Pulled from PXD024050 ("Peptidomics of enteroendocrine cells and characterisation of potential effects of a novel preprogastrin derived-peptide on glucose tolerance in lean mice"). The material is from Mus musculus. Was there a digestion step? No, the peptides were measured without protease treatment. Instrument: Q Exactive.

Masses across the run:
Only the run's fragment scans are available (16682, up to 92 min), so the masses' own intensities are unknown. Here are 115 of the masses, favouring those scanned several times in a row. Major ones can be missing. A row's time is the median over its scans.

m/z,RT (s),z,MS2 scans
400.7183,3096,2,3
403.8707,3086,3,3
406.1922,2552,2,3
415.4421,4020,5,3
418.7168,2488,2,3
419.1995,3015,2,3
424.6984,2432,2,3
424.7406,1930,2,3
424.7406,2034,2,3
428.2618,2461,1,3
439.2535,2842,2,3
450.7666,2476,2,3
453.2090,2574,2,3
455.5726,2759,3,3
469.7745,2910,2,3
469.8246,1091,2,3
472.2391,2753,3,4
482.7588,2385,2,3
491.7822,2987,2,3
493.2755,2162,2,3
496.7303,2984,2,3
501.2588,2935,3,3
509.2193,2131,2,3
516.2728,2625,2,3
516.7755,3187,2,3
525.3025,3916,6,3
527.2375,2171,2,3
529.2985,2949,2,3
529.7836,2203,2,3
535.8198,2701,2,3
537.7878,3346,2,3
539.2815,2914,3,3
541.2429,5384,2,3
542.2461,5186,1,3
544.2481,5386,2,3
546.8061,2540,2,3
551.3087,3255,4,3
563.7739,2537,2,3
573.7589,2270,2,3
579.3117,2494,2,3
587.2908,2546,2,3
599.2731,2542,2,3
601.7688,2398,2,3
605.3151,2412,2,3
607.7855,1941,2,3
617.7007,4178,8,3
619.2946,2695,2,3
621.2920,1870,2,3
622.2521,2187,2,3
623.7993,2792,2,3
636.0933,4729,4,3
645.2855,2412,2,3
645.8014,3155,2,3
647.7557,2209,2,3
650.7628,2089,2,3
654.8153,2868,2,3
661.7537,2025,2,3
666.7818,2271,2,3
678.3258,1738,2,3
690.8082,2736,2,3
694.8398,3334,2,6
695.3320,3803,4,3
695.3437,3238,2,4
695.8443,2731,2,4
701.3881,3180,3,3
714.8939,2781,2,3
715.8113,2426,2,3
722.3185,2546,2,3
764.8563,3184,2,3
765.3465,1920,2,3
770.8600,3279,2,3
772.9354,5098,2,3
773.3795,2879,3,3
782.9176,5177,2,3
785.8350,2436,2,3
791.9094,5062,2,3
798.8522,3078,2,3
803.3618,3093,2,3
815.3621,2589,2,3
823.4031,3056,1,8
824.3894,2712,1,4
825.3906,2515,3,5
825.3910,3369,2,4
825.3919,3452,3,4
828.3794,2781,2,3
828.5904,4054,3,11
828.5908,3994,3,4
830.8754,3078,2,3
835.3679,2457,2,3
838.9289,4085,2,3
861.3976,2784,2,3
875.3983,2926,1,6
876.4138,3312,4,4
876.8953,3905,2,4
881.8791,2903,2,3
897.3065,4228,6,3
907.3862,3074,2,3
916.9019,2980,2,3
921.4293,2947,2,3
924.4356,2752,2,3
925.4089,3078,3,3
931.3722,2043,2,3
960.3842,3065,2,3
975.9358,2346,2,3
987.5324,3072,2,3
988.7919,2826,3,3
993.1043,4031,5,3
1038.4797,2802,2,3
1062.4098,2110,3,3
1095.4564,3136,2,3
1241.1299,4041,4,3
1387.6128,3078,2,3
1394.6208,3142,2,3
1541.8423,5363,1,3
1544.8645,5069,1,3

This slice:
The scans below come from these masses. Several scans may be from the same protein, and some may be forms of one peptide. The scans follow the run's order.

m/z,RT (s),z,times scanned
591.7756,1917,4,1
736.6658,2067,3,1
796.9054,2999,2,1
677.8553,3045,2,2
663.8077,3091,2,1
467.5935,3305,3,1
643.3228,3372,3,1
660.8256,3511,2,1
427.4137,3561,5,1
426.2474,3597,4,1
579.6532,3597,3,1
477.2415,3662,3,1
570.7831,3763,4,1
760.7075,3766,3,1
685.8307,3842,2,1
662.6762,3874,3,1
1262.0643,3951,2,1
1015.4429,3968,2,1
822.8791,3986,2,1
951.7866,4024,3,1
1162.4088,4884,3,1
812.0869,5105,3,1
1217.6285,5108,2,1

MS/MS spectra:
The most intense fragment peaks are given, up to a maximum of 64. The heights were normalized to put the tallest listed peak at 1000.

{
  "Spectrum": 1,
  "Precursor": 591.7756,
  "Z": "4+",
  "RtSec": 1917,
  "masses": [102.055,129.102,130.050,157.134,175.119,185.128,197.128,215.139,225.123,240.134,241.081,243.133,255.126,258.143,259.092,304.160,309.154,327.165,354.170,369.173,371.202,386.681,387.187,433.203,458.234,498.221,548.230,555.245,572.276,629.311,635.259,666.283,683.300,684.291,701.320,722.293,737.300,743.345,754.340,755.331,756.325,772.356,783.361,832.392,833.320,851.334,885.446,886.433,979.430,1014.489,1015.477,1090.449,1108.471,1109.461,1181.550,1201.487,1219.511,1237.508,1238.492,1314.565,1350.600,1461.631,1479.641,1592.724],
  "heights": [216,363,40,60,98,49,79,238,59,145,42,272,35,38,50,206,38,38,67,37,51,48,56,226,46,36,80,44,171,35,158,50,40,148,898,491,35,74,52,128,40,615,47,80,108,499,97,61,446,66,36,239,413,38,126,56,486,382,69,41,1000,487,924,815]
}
Ranking: {"KGGQSNEALELEEKESSDEER": "very high"}
What each peak is:
m/z 102.055: imm E
m/z 157.134: int. AL-CO
m/z 175.119: y1
m/z 185.128: int. AL
m/z 215.139: int. LE-CO
m/z 225.123: int. LE-H2O
m/z 240.134: int. EK-H2O
m/z 241.081: int. EE-H2O
m/z 243.133: int. LE
m/z 258.143: int. EK
m/z 259.092: int. EE
m/z 304.160: y2
m/z 369.173: int. EEK-H2O
m/z 371.202: b4
m/z 386.681: b8++
m/z 387.187: int. EEK
m/z 433.203: y3
m/z 458.234: b5
m/z 548.230: y4
m/z 555.245: b6-NH3
m/z 572.276: b6
m/z 635.259: y5
m/z 684.291: b7-NH3
m/z 701.320: b7
m/z 722.293: y6
m/z 754.340: b8-H2O
m/z 755.331: b8-NH3
m/z 772.356: b8
m/z 833.320: y7-H2O
m/z 851.334: y7
m/z 885.446: b9
m/z 979.430: y8
m/z 1014.489: b10
m/z 1108.471: y9
m/z 1219.511: y10-H2O
m/z 1237.508: y10
m/z 1350.600: y11
m/z 1461.631: y12-H2O
m/z 1479.641: y12
m/z 1592.724: y13

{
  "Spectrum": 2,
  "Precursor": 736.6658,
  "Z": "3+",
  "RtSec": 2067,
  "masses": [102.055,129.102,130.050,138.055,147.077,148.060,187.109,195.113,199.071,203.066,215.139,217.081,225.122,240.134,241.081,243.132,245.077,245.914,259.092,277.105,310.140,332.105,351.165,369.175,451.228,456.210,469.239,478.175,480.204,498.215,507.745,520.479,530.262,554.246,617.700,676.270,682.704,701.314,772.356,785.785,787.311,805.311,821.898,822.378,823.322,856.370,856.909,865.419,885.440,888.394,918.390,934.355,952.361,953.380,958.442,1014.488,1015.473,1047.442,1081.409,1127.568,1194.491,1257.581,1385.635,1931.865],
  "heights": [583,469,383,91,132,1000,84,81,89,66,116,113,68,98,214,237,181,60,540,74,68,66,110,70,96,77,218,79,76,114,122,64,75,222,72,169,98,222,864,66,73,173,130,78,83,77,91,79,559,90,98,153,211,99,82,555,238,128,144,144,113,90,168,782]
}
Relative to scan 1, the neutral mass is about 156.10 Da lighter. Shared peaks include that scan's b7, b8, b9 and b10. Moved by the same mass: scan 1's y2 to 148.060 (y1 here), y3 to 277.105 (y2 here), y8 to 823.322 (y7 here), y9 to 952.361 (y8 here), y10 to 1081.409 (y9 here).
Ranking: {"KGGQSNEALELEEKESSDEE": "very high"}
What each peak is:
m/z 102.055: imm E
m/z 130.050: y1-H2O
m/z 148.060: y1
m/z 199.071: int. ES-H2O
m/z 203.066: int. SD
m/z 215.139: int. LE-CO
m/z 217.081: int. ES
m/z 225.122: int. LE-H2O
m/z 243.132: int. LE
m/z 245.077: int. DE
m/z 259.092: y2-H2O
m/z 277.105: y2
m/z 351.165: b7++
m/z 507.745: b10++
m/z 701.314: b7
m/z 772.356: b8
m/z 805.311: y7-H2O
m/z 821.898: b15++
m/z 823.322: y7
m/z 856.909: b16-NH3++
m/z 865.419: b16++
m/z 885.440: b9
m/z 934.355: y8-H2O
m/z 952.361: y8
m/z 1014.488: b10
m/z 1081.409: y9
m/z 1127.568: b11
m/z 1194.491: y10
m/z 1385.635: b13
m/z 1931.865: b18

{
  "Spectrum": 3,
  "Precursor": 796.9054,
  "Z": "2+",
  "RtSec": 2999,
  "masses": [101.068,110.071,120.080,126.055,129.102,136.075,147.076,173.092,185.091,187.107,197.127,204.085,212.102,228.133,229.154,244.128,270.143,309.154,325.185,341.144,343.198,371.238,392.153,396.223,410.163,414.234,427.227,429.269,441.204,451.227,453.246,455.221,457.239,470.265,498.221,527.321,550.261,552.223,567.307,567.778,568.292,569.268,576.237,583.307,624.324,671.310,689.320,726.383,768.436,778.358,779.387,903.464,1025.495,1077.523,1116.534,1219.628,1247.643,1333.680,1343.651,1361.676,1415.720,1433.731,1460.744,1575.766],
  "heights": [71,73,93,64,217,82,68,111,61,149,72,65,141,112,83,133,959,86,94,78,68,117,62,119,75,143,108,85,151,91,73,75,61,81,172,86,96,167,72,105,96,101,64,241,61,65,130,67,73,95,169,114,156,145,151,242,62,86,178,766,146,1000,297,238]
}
Ranking: {"[-17.0265]-QAGTSKPLHSSGINVN": "high"}
What each peak is:
m/z 110.071: imm H
m/z 212.102: a3
m/z 341.144: b4
m/z 410.163: b5-H2O
m/z 414.234: int. TSKP
m/z 567.778: b12++
m/z 624.324: b13++
m/z 903.464: b9
m/z 1077.523: b11
m/z 1116.534: b12-H2O
m/z 1247.643: b13
m/z 1333.680: a14
m/z 1361.676: b14
m/z 1460.744: b15

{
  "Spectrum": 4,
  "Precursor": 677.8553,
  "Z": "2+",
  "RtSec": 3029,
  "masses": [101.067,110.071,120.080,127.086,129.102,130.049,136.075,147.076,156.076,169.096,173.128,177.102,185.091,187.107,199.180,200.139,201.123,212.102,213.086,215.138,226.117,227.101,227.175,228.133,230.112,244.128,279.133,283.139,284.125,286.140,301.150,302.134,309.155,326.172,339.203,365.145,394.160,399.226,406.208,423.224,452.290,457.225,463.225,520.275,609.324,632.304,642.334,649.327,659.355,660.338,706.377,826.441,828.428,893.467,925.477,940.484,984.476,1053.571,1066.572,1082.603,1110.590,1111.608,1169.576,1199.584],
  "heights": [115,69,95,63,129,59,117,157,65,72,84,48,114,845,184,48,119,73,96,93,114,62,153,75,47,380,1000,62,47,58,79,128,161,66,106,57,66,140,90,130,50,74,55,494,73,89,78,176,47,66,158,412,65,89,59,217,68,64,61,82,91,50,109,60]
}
Ranking: {"VSGPPPNPPPIDPA": "high"}
What each peak is:
m/z 169.096: b2-H2O
m/z 187.107: b2
m/z 226.117: b3-H2O
m/z 244.128: b3
m/z 284.125: y3-H2O
m/z 302.134: y3
m/z 309.155: int. PPN
m/z 326.172: int. PID
m/z 406.208: int. PPPN
m/z 423.224: int. PPID
m/z 520.275: int. PPPID
m/z 609.324: y6
m/z 632.304: b7-NH3
m/z 649.327: b7
m/z 706.377: y7
m/z 940.484: b10
m/z 1053.571: b11

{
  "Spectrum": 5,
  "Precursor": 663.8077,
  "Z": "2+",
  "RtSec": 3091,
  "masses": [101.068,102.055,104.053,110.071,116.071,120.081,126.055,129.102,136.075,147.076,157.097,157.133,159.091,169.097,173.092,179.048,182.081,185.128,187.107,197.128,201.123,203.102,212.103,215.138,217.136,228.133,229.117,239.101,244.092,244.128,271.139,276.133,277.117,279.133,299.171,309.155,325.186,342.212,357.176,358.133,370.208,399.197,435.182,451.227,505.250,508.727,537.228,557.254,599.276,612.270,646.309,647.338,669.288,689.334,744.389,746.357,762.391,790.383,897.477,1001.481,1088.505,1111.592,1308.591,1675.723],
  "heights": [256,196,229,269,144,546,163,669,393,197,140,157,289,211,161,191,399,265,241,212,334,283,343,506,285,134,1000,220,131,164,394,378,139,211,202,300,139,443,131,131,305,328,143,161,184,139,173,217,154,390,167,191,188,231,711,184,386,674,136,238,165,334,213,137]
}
Ranking: {"RPSFSNTPNSGY": "high"}
What each peak is:
m/z 120.081: imm F
m/z 136.075: imm Y
m/z 182.081: y1
m/z 239.101: y2
m/z 537.228: y5
m/z 689.334: b6
m/z 762.391: a7
m/z 790.383: b7
m/z 1001.481: b9
m/z 1088.505: b10

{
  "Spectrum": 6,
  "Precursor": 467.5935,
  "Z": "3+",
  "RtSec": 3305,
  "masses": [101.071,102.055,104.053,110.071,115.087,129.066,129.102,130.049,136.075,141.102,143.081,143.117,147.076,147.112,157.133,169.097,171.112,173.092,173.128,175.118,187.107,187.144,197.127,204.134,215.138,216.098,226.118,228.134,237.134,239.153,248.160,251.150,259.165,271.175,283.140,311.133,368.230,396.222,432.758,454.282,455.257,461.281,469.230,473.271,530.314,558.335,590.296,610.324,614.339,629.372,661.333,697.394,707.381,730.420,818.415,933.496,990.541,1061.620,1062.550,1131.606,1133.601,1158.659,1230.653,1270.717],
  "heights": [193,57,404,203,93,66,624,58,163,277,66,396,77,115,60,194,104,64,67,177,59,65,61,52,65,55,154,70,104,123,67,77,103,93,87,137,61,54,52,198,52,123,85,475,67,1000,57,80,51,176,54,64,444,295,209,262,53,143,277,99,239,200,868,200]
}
Ranking: {"GLPAGGIQPHPQTK": "very high"}
What each peak is:
m/z 101.071: imm Q
m/z 110.071: imm H
m/z 129.102: y1-H2O
m/z 143.117: a2
m/z 147.112: y1
m/z 171.112: b2
m/z 226.118: int. PAG
m/z 228.134: y4-H2O++
m/z 248.160: y2
m/z 283.140: int. PAGG
m/z 368.230: a5
m/z 396.222: b5
m/z 455.257: y4-H2O
m/z 473.271: y4
m/z 610.324: y5
m/z 707.381: y6
m/z 818.415: y7-NH3
m/z 1133.601: y11
m/z 1230.653: y12
Likely co-fragmented peptide: MGTNKGASQAGMTAPGTKR, 4+, precursor 466.73. Ions: y1 175.118, y4 461.281, y5 558.335, y6 629.372, y7 730.420

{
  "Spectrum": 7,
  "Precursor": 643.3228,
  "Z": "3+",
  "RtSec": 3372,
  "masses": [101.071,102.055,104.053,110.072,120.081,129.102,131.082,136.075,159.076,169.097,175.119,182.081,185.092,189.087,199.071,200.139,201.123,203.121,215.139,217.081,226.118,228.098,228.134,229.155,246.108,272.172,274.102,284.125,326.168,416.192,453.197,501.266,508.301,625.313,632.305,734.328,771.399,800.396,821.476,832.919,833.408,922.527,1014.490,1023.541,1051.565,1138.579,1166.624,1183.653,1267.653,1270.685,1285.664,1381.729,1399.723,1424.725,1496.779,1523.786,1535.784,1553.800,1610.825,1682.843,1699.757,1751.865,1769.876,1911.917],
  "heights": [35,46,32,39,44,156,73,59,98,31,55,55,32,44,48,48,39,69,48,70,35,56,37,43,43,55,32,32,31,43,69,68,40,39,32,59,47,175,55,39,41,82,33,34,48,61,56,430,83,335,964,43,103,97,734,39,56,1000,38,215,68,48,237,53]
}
Ranking: {"SASEGPESPGSSRPSVAGLR": "high"}
What each peak is:
m/z 102.055: imm E
m/z 131.082: a2
m/z 159.076: b2
m/z 175.119: y1
m/z 185.092: int. SP
m/z 189.087: int. SE-CO
m/z 199.071: int. SE-H2O
m/z 217.081: int. SE
m/z 228.098: b3-H2O
m/z 228.134: int. VAG
m/z 246.108: b3
m/z 274.102: int. SEG
m/z 284.125: int. EGP
m/z 832.919: y17-H2O++
m/z 833.408: y17-NH3++
m/z 1166.624: y12-NH3
m/z 1183.653: y12
m/z 1270.685: y13
m/z 1399.723: y14
m/z 1496.779: y15
m/z 1535.784: y16-H2O
m/z 1553.800: y16
m/z 1682.843: y17
m/z 1751.865: y18-H2O
m/z 1769.876: y18

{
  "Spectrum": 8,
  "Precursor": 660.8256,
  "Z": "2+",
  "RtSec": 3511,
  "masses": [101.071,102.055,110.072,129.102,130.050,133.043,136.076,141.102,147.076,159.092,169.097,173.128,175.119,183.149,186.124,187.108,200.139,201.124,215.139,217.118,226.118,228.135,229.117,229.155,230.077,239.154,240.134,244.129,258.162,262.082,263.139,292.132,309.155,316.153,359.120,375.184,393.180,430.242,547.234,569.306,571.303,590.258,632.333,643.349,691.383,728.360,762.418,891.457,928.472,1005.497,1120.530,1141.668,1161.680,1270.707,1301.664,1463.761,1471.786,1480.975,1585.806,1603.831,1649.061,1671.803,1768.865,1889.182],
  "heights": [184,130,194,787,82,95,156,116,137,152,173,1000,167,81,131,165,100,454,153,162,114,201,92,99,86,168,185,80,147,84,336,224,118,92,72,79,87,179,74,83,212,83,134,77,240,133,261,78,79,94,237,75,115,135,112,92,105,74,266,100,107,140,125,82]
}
Ranking: {"TVDNEAGKITC[+57.0215]L": "very high"}
What each peak is:
m/z 102.055: imm E
m/z 133.043: imm C(cam)
m/z 173.128: a2
m/z 201.124: b2
m/z 292.132: y2
m/z 316.153: b3
m/z 359.120: int. DNE
m/z 393.180: y3
m/z 691.383: y6
m/z 762.418: y7
m/z 891.457: y8
m/z 928.472: b9
m/z 1005.497: y9
m/z 1120.530: y10

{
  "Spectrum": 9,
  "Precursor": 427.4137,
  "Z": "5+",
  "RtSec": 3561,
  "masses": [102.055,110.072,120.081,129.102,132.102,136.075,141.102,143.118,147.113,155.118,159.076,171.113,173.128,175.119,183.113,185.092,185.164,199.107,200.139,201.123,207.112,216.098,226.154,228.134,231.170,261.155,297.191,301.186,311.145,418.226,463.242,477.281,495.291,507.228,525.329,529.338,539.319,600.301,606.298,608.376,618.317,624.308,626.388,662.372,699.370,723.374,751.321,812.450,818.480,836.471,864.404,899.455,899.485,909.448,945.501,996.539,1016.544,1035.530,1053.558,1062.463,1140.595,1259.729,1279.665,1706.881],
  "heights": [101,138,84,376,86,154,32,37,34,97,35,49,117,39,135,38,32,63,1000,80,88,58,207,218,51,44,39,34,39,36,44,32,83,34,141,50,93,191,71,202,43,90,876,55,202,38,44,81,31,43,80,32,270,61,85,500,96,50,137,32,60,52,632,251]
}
Ranking: {"ISKQEYDESGPSIVHRKC[+57.0215]": "very high"}
What each peak is:
m/z 102.055: imm E
m/z 110.072: imm H
m/z 136.075: imm Y
m/z 173.128: a2
m/z 183.113: b2-H2O
m/z 201.123: b2
m/z 463.242: y3
m/z 600.301: y4
m/z 699.370: y5
m/z 812.450: y6
m/z 864.404: b7
m/z 899.485: y7
m/z 996.539: y8
m/z 1053.558: y9
m/z 1062.463: b9-H2O
m/z 1140.595: y10

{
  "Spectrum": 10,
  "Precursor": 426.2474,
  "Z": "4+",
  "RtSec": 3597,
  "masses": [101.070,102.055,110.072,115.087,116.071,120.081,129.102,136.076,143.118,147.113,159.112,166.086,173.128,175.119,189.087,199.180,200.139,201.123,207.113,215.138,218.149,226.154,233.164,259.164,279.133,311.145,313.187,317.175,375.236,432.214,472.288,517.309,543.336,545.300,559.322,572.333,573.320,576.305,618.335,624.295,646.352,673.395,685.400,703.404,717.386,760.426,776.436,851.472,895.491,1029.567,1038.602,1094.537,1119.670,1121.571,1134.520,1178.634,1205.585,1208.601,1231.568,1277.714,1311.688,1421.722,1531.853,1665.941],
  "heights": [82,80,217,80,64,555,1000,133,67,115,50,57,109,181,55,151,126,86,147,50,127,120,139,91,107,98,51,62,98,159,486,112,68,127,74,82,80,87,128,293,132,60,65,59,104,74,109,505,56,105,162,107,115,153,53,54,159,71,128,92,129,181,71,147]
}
Ranking: {"RTSSIKSPKASSPSLR": "very high"}
What each peak is:
m/z 175.119: y1
m/z 313.187: int. KSP
m/z 375.236: y3
m/z 432.214: b4
m/z 472.288: y4
m/z 517.309: a5
m/z 545.300: b5
m/z 559.322: y5
m/z 572.333: b11++
m/z 646.352: y6
m/z 673.395: b6
m/z 717.386: y7
m/z 760.426: b7
m/z 1029.567: y10
m/z 1038.602: b10-H2O

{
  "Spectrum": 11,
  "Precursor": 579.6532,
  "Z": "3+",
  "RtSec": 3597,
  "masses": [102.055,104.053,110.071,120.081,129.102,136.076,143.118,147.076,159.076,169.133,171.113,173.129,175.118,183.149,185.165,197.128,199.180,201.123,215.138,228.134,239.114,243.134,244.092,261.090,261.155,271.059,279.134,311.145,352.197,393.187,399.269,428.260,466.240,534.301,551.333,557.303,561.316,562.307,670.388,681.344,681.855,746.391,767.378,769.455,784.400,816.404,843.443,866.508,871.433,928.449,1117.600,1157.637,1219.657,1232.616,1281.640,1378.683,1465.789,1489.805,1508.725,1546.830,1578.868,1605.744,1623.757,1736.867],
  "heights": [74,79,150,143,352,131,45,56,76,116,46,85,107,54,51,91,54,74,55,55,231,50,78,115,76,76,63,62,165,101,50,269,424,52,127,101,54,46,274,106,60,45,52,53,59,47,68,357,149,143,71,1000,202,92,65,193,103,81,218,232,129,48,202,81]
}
Ranking: {"SALNRNQSPVLEPVGR": "very high"}
What each peak is:
m/z 102.055: imm E
m/z 159.076: b2
m/z 175.118: y1
m/z 428.260: y4
m/z 557.303: y5
m/z 670.388: y6
m/z 767.378: b7-NH3
m/z 769.455: y7
m/z 784.400: b7
m/z 843.443: a8
m/z 866.508: y8
m/z 871.433: b8
m/z 1465.789: y13
m/z 1578.868: y14

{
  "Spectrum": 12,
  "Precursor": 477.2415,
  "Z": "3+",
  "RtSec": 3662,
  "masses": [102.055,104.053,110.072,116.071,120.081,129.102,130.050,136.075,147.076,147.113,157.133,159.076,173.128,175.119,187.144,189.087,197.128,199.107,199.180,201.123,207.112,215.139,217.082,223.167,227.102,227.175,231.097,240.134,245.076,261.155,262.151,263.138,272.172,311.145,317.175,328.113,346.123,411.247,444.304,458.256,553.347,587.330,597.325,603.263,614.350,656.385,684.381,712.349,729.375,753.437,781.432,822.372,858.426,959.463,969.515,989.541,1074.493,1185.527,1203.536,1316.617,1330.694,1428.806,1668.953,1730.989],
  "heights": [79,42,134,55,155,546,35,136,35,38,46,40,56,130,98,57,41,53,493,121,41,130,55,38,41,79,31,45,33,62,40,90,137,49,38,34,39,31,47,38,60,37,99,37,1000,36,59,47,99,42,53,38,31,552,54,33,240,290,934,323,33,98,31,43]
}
Ranking: {"LIEDTEDWRPR": "very high"}
What each peak is:
m/z 102.055: imm E
m/z 175.119: y1
m/z 189.087: int. DT-CO
m/z 199.180: a2
m/z 217.082: int. DT
m/z 227.175: b2
m/z 231.097: int. TE
m/z 245.076: int. ED
m/z 272.172: y2
m/z 328.113: int. EDT-H2O
m/z 346.123: int. EDT
m/z 411.247: y3-NH3
m/z 597.325: y4-NH3
m/z 614.350: y4
m/z 712.349: y5-NH3
m/z 729.375: y5
m/z 858.426: y6
m/z 959.463: y7
m/z 1074.493: y8
m/z 1185.527: y9-H2O
m/z 1203.536: y9
m/z 1316.617: y10

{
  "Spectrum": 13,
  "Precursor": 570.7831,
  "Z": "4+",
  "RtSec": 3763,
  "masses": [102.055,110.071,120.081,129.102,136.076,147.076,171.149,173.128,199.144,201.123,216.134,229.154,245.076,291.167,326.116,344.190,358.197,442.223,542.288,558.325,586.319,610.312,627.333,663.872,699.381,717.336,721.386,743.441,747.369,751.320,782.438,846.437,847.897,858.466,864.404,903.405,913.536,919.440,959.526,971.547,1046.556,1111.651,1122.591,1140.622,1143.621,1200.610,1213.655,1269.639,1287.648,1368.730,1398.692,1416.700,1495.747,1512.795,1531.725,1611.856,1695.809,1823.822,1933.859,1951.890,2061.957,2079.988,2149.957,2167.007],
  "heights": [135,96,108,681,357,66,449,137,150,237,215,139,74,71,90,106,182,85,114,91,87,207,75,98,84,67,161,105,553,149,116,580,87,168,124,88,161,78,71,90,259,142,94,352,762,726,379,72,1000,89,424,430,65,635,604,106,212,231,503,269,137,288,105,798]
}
Against scan 9, the neutral mass is about 147.07 Da heavier. Recurring here: scan 9's b2 and b7. Shifted by that mass: scan 9's y3 to 610.312 (y4 here), y4 to 747.369 (y5 here), y5 to 846.437 (y6 here), y6 to 959.526 (y7 here), y7 to 1046.556 (y8 here).
Ranking: {"ISKQEYDESGPSIVHRKC[+57.0215]F": "very high"}
What each peak is:
m/z 102.055: imm E
m/z 110.071: imm H
m/z 120.081: imm F
m/z 136.076: imm Y
m/z 173.128: a2
m/z 201.123: b2
m/z 216.134: int. SK
m/z 245.076: int. DE
m/z 326.116: y2
m/z 344.190: int. SKQ
m/z 558.325: a5
m/z 586.319: b5
m/z 610.312: y4
m/z 747.369: y5
m/z 846.437: y6
m/z 847.897: y14++
m/z 864.404: b7
m/z 903.405: y15-H2O++
m/z 959.526: y7
m/z 1046.556: y8
m/z 1269.639: y11-H2O
m/z 1287.648: y11
m/z 1398.692: y12-H2O
m/z 1416.700: y12
m/z 1531.725: y13
m/z 1823.822: y15
m/z 1933.859: y16-H2O
m/z 1951.890: y16
m/z 2061.957: y17-H2O
m/z 2079.988: y17
m/z 2167.007: y18

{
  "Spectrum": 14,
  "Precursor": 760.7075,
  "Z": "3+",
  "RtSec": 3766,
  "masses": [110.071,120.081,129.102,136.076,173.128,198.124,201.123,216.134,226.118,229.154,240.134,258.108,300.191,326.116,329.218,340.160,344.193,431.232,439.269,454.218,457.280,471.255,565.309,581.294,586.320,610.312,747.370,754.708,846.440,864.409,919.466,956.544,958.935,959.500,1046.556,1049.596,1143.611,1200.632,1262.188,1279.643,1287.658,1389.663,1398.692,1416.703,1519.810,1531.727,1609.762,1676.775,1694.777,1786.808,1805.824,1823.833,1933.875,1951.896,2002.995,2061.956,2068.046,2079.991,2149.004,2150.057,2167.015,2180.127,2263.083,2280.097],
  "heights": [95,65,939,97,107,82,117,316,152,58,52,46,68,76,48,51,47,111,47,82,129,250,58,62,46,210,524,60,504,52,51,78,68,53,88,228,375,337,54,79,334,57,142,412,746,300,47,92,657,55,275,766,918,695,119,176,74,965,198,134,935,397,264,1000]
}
The same neutral mass as scan 13, at another charge and at about the same time. The peaks in common include that scan's y8, y11, y12, y13, y15, y16, y17 and y18.
Ranking: {"ISKQEYDESGPSIVHRKC[+57.0215]F": "very high"}
What each peak is:
m/z 110.071: imm H
m/z 120.081: imm F
m/z 136.076: imm Y
m/z 173.128: a2
m/z 198.124: int. SK-H2O
m/z 201.123: b2
m/z 216.134: int. SK
m/z 258.108: int. QE
m/z 300.191: int. SIV
m/z 326.116: y2
m/z 329.218: b3
m/z 344.193: int. SKQ
m/z 439.269: b4-H2O
m/z 457.280: b4
m/z 586.320: b5
m/z 610.312: y4
m/z 747.370: y5
m/z 754.708: precursor-H2O+++
m/z 846.440: y6
m/z 864.409: b7
m/z 1046.556: y8
m/z 1143.611: y9
m/z 1200.632: y10
m/z 1287.658: y11
m/z 1398.692: y12-H2O
m/z 1416.703: y12
m/z 1531.727: y13
m/z 1676.775: y14-H2O
m/z 1805.824: y15-H2O
m/z 1823.833: y15
m/z 1933.875: y16-H2O
m/z 1951.896: y16
m/z 2079.991: y17
m/z 2149.004: y18-H2O
m/z 2167.015: y18
m/z 2280.097: precursor

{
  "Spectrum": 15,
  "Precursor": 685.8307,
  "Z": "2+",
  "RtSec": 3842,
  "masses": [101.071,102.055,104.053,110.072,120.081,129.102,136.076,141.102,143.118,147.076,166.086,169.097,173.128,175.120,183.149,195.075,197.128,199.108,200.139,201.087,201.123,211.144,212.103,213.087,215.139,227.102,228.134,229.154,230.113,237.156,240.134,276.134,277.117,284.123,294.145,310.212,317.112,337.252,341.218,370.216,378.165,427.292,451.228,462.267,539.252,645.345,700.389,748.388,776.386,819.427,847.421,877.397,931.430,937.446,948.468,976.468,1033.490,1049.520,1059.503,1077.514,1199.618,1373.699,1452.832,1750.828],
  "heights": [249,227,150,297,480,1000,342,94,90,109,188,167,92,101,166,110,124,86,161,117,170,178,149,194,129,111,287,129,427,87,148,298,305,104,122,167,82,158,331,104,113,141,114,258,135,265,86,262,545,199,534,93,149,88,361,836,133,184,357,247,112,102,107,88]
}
Ranking: {"VNRQFMAETQF": "very high"}
What each peak is:
m/z 101.071: imm Q
m/z 102.055: imm E
m/z 104.053: imm M
m/z 120.081: imm F
m/z 166.086: y1
m/z 276.134: y2-H2O
m/z 277.117: y2-NH3
m/z 294.145: y2
m/z 370.216: b3
m/z 378.165: y3-NH3
m/z 645.345: b5
m/z 748.388: a6
m/z 776.386: b6
m/z 819.427: a7
m/z 847.421: b7
m/z 948.468: a8
m/z 976.468: b8
m/z 1049.520: a9
m/z 1059.503: b9-H2O
m/z 1077.514: b9

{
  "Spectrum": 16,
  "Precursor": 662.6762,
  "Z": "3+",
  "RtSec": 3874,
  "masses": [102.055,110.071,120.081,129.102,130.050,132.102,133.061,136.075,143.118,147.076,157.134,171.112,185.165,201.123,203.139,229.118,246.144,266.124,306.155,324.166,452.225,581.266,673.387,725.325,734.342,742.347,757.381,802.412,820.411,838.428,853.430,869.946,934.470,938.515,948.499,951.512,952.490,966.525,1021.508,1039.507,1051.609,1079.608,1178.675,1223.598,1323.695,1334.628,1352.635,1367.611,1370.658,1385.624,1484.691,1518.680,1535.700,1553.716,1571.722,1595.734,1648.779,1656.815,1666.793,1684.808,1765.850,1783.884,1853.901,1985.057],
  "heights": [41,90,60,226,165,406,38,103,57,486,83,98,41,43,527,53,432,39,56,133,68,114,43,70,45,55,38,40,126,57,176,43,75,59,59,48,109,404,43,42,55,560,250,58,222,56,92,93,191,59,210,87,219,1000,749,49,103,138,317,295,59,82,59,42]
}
Ranking: {"SVHQEGSKVSTTENSLVAL": "very high"}
What each peak is:
m/z 102.055: imm E
m/z 110.071: imm H
m/z 132.102: y1
m/z 143.118: int. VA-CO
m/z 171.112: int. VA
m/z 201.123: int. SL
m/z 203.139: y2
m/z 266.124: int. HQ
m/z 306.155: b3-H2O
m/z 324.166: b3
m/z 452.225: b4
m/z 581.266: b5
m/z 725.325: b7
m/z 734.342: b14-NH3++
m/z 853.430: b8
m/z 934.470: b9-H2O
m/z 952.490: b9
m/z 1021.508: b10-H2O
m/z 1039.507: b10
m/z 1223.598: b12-H2O
m/z 1352.635: b13-H2O
m/z 1370.658: b13
m/z 1484.691: b14
m/z 1553.716: b15-H2O
m/z 1571.722: b15
m/z 1656.815: a16
m/z 1666.793: b16-H2O
m/z 1684.808: b16
m/z 1765.850: b17-H2O
m/z 1783.884: b17

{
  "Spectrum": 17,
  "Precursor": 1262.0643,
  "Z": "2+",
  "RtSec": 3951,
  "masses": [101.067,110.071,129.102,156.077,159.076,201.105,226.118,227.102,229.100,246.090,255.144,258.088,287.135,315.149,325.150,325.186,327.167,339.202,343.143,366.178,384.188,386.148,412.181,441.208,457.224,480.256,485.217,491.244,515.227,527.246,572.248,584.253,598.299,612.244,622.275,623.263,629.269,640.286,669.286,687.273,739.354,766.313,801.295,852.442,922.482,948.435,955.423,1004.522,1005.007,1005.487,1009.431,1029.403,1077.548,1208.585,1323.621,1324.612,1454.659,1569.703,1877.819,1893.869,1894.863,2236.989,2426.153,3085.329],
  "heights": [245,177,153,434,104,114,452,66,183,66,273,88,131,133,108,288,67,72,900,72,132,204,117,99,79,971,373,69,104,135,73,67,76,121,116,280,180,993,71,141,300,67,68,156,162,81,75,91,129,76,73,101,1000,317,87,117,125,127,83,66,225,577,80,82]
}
Ranking: {"SAQPMNPTQNMDMPQLVC[+57.0215]PQVH": "very high"}
What each peak is:
m/z 110.071: imm H
m/z 156.077: y1
m/z 159.076: b2
m/z 201.105: int. PM-CO
m/z 226.118: int. QP
m/z 229.100: int. PM
m/z 246.090: int. MN
m/z 255.144: y2
m/z 258.088: int. C[+57.0215]P
m/z 287.135: b3
m/z 325.186: int. PQV
m/z 327.167: int. PTQ
m/z 339.202: int. PQL
m/z 343.143: int. PMN
m/z 366.178: b4-H2O
m/z 384.188: b4
m/z 386.148: int. C[+57.0215]PQ
m/z 441.208: int. NPTQ
m/z 480.256: y4
m/z 485.217: int. VC[+57.0215]PQ
m/z 515.227: b5
m/z 572.248: int. PTQNM
m/z 598.299: int. PQLVC[+57.0215]
m/z 612.244: b6-NH3
m/z 623.263: y5-NH3
m/z 629.269: b6
m/z 640.286: y5
m/z 687.273: int. PTQNMD
m/z 739.354: y6
m/z 852.442: y7
m/z 955.423: b9
m/z 1077.548: y9
m/z 1208.585: y10
m/z 1323.621: y11
m/z 1454.659: y12
m/z 1877.819: y16-NH3
m/z 1894.863: y16
m/z 2236.989: y19

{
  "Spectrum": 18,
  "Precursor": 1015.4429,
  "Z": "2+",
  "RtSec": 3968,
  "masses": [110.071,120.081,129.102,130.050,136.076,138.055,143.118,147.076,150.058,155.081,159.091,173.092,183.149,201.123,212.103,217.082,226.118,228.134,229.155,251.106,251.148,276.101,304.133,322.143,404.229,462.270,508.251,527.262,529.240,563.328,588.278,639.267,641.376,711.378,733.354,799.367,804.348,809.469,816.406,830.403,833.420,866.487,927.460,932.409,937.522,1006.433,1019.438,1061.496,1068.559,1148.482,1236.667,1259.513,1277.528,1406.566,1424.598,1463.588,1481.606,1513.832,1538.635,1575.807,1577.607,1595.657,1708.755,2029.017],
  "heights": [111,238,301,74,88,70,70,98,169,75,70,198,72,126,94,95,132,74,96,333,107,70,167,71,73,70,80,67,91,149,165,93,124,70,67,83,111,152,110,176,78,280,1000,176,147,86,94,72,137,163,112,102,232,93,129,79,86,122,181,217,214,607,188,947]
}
Ranking: {"KGWSESEQSEEFGGGIATM": "very high"}
What each peak is:
m/z 120.081: imm F
m/z 150.058: y1
m/z 159.091: imm W
m/z 228.134: int. GGI
m/z 251.106: y2
m/z 304.133: y3-H2O
m/z 322.143: y3
m/z 588.278: b5
m/z 639.267: b11++
m/z 804.348: b7
m/z 932.409: b8
m/z 1006.433: precursor-H2O++
m/z 1019.438: b9
m/z 1148.482: b10
m/z 1259.513: b11-H2O
m/z 1277.528: b11
m/z 1424.598: b12
m/z 1481.606: b13
m/z 1538.635: b14
m/z 1595.657: b15
m/z 1708.755: b16

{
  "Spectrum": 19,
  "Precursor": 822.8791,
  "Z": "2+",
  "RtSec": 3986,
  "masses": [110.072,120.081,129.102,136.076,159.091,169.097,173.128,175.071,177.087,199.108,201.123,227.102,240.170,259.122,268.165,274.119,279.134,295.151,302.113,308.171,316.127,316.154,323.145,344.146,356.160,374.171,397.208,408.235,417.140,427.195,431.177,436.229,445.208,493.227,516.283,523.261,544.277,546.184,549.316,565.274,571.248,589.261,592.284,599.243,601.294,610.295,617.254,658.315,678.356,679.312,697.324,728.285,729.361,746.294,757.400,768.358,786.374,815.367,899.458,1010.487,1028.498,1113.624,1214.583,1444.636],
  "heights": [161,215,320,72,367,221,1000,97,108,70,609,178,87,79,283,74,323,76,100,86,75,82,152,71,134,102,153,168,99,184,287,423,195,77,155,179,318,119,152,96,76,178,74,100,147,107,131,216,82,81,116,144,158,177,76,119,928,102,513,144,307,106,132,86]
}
Ranking: {"SLDDWEIGAGHLSSSA": "very high"}
What each peak is:
m/z 110.072: imm H
m/z 159.091: imm W
m/z 173.128: a2
m/z 175.071: int. SS
m/z 177.087: y2
m/z 201.123: b2
m/z 274.119: int. DW-CO
m/z 302.113: int. DW
m/z 308.171: int. GHL
m/z 316.127: int. WE
m/z 316.154: b3
m/z 323.145: int. GAGH
m/z 344.146: int. LDD
m/z 417.140: int. DDW
m/z 431.177: b4
m/z 546.184: int. DDWE
m/z 589.261: a5
m/z 599.243: b5-H2O
m/z 601.294: y6
m/z 617.254: b5
m/z 658.315: y7
m/z 728.285: b6-H2O
m/z 729.361: y8
m/z 746.294: b6
m/z 768.358: y9-H2O
m/z 786.374: y9
m/z 899.458: y10
m/z 1010.487: y11-H2O
m/z 1028.498: y11
m/z 1214.583: y12
m/z 1444.636: y14

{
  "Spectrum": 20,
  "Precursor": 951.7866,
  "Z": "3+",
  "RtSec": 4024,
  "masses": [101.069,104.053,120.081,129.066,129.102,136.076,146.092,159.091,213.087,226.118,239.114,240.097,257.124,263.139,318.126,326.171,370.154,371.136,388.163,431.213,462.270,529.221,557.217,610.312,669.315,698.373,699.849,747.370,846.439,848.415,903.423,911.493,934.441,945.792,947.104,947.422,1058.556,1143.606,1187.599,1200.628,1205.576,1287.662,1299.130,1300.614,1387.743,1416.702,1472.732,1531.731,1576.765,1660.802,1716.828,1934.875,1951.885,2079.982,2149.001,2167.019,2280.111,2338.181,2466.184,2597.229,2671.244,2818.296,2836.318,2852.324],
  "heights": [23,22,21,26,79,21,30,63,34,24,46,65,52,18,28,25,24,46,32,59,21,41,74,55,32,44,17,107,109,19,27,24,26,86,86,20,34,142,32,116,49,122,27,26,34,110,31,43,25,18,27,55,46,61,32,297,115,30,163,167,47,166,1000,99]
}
Compared with scan 13, this peptide measures about 573.23 Da heavier. Shared peaks include that scan's y5, y6, y11, y12, y13, y16, y17 and y18.
Ranking: {"QQMWISKQEYDESGPSIVHRKC[+57.0215]F": "very high"}
What each peak is:
m/z 101.069: a1
m/z 104.053: imm M
m/z 120.081: imm F
m/z 136.076: imm Y
m/z 159.091: imm W
m/z 239.114: b2-H2O
m/z 240.097: b2-NH3
m/z 257.124: b2
m/z 318.126: int. MW
m/z 370.154: b3-H2O
m/z 371.136: b3-NH3
m/z 388.163: b3
m/z 431.213: int. MWI
m/z 557.217: b4-NH3
m/z 610.312: y4
m/z 669.315: b5-H2O
m/z 699.849: y12-H2O++
m/z 747.370: y5
m/z 846.439: y6
m/z 903.423: y15-H2O++
m/z 1143.606: y9
m/z 1200.628: y10
m/z 1287.662: y11
m/z 1416.702: y12
m/z 1531.731: y13
m/z 1934.875: y16-NH3
m/z 1951.885: y16
m/z 2079.982: y17
m/z 2149.001: y18-H2O
m/z 2167.019: y18
m/z 2280.111: y19
m/z 2466.184: y20
m/z 2597.229: y21
m/z 2671.244: b22-NH3

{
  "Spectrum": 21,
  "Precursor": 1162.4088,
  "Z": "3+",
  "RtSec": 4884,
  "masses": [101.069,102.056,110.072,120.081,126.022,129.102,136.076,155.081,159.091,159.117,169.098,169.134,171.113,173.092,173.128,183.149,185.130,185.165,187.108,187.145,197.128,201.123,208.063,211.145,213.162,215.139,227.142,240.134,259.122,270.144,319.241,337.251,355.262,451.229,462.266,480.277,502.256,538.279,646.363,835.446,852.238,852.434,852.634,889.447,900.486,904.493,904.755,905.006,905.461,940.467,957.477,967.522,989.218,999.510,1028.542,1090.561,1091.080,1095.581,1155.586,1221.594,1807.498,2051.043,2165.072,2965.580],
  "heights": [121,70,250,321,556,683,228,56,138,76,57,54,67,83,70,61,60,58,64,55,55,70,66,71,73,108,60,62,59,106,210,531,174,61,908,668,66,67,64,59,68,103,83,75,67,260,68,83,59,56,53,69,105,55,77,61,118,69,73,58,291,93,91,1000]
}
Ranking: no peptide assigned

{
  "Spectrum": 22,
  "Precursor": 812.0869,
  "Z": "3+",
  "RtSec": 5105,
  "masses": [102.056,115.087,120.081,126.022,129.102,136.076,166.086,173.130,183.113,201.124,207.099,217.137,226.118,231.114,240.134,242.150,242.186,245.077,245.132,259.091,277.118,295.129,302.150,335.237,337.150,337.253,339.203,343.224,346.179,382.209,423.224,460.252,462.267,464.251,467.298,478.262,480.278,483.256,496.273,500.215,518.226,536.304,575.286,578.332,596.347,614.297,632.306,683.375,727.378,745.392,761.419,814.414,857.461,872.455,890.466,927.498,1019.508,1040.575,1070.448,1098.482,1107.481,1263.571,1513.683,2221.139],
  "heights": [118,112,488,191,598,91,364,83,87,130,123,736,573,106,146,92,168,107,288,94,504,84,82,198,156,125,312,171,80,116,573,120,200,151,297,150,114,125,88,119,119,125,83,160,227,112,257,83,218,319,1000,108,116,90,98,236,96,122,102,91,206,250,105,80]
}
Ranking: {"MITSAAGIISLLDEEEPQLKEF": "very high"}
What each peak is:
m/z 102.056: imm E
m/z 120.081: imm F
m/z 166.086: y1
m/z 173.130: int. IS-CO
m/z 183.113: int. IS-H2O
m/z 201.124: int. IS
m/z 217.137: a2
m/z 226.118: int. PQ
m/z 242.150: int. QL
m/z 242.186: int. LK
m/z 245.077: int. DE
m/z 245.132: b2
m/z 259.091: int. EE
m/z 277.118: y2-H2O
m/z 295.129: y2
m/z 339.203: int. PQL
m/z 346.179: b3
m/z 423.224: y3
m/z 467.298: int. PQLK
m/z 536.304: y4
m/z 575.286: b6
m/z 614.297: b7-H2O
m/z 632.306: b7
m/z 727.378: b8-H2O
m/z 745.392: b8
m/z 761.419: y6
m/z 872.455: y7-H2O
m/z 890.466: y7
m/z 927.498: b10-H2O
m/z 1019.508: y8
m/z 1040.575: b11-H2O
m/z 1263.571: y10

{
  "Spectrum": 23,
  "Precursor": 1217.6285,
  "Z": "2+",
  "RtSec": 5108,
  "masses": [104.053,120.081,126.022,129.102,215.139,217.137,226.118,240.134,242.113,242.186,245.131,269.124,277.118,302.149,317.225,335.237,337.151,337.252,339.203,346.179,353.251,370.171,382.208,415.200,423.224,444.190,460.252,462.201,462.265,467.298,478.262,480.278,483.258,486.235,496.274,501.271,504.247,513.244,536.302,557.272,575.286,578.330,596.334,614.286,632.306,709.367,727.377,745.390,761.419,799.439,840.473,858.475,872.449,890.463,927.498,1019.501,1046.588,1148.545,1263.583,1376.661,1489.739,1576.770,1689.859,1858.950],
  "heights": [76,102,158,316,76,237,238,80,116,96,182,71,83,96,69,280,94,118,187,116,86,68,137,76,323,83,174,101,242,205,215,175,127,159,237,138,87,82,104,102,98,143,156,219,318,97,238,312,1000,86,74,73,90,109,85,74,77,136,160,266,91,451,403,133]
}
The same neutral mass as scan 22, at another charge and at about the same time. The peaks in common include scan 22's b7, b8, y3, y4, y6, y7, y8 and y10.
Ranking: {"MITSAAGIISLLDEEEPQLKEF": "very high"}
What each peak is:
m/z 104.053: imm M
m/z 120.081: imm F
m/z 215.139: int. IT
m/z 217.137: a2
m/z 226.118: int. PQ
m/z 242.186: int. LK
m/z 245.131: b2
m/z 277.118: y2-H2O
m/z 339.203: int. PQL
m/z 346.179: b3
m/z 415.200: b4-H2O
m/z 423.224: y3
m/z 467.298: int. PQLK
m/z 486.235: b5-H2O
m/z 504.247: b5
m/z 536.302: y4
m/z 557.272: b6-H2O
m/z 575.286: b6
m/z 632.306: b7
m/z 727.377: b8-H2O
m/z 745.390: b8
m/z 761.419: y6
m/z 858.475: b9
m/z 872.449: y7-H2O
m/z 890.463: y7
m/z 927.498: b10-H2O
m/z 1019.501: y8
m/z 1148.545: y9
m/z 1263.583: y10
m/z 1376.661: y11
m/z 1489.739: y12
m/z 1576.770: y13
m/z 1689.859: y14

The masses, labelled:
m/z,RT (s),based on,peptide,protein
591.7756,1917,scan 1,KGGQSNEALELEEKESSDEER,Smim24
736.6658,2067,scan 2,KGGQSNEALELEEKESSDEE,Smim24
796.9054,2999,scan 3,[-17.0265]-QAGTSKPLHSSGINVN,Caprin1
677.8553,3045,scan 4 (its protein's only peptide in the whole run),VSGPPPNPPPIDPA,Plvap (rests on one peptide)
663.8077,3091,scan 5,RPSFSNTPNSGY,Caprin1
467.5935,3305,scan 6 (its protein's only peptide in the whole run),GLPAGGIQPHPQTK,Cd2ap (rests on one peptide)
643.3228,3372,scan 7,SASEGPESPGSSRPSVAGLR,Pdlim5
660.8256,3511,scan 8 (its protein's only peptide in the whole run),TVDNEAGKITC[+57.0215]L,Aars1 (rests on one peptide)
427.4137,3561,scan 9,ISKQEYDESGPSIVHRKC[+57.0215],Actb (or a close relative)
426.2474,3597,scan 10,RTSSIKSPKASSPSLR,Lima1
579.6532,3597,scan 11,SALNRNQSPVLEPVGR,Rps6ka3
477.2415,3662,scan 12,LIEDTEDWRPR,Pdlim5
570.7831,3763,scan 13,ISKQEYDESGPSIVHRKC[+57.0215]F,Actb (or a close relative)
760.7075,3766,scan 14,ISKQEYDESGPSIVHRKC[+57.0215]F,Actb (or a close relative)
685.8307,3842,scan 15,VNRQFMAETQF,Caprin1
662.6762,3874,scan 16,SVHQEGSKVSTTENSLVAL,Lima1
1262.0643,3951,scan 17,SAQPMNPTQNMDMPQLVC[+57.0215]PQVH,Caprin1
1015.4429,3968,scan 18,KGWSESEQSEEFGGGIATM,Lima1
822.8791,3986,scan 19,SLDDWEIGAGHLSSSA,Lima1
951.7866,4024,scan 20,QQMWISKQEYDESGPSIVHRKC[+57.0215]F,Actb (or a close relative)
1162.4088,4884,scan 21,unknown,-
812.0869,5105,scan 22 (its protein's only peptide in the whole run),MITSAAGIISLLDEEEPQLKEF,Psmd1 (rests on one peptide)
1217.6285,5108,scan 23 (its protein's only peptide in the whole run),MITSAAGIISLLDEEEPQLKEF,Psmd1 (rests on one peptide)

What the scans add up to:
- Scans 1 and 2: 2 peptides of Small integral membrane protein 24 (Smim24, Q0VG18). These scans cover residues 94-114 of its 120 residues.
- Scans 3, 5, 15 and 17: 4 peptides of Caprin-1 (Caprin1, Q60865). These scans cover residues 293-303, 389-410, 492-507 and 638-649 of its 707 residues.
- Scans 7 and 12: 2 peptides of PDZ and LIM domain protein 5 (Pdlim5, Q8CI51). These scans cover residues 264-274 and 325-344 of its 591 residues.
- Scans 9, 13, 14 and 20: 3 peptides of Actin, cytoplasmic 1 (Actb, P60710). These scans cover residues 353-375 of its 375 residues. Each could also come from a close relative.
- Scans 10, 16, 18 and 19: 4 peptides of LIM domain and actin-binding protein 1 (Lima1, Q9ERG0). These scans cover residues 230-245, 315-333 and 596-630 of its 753 residues.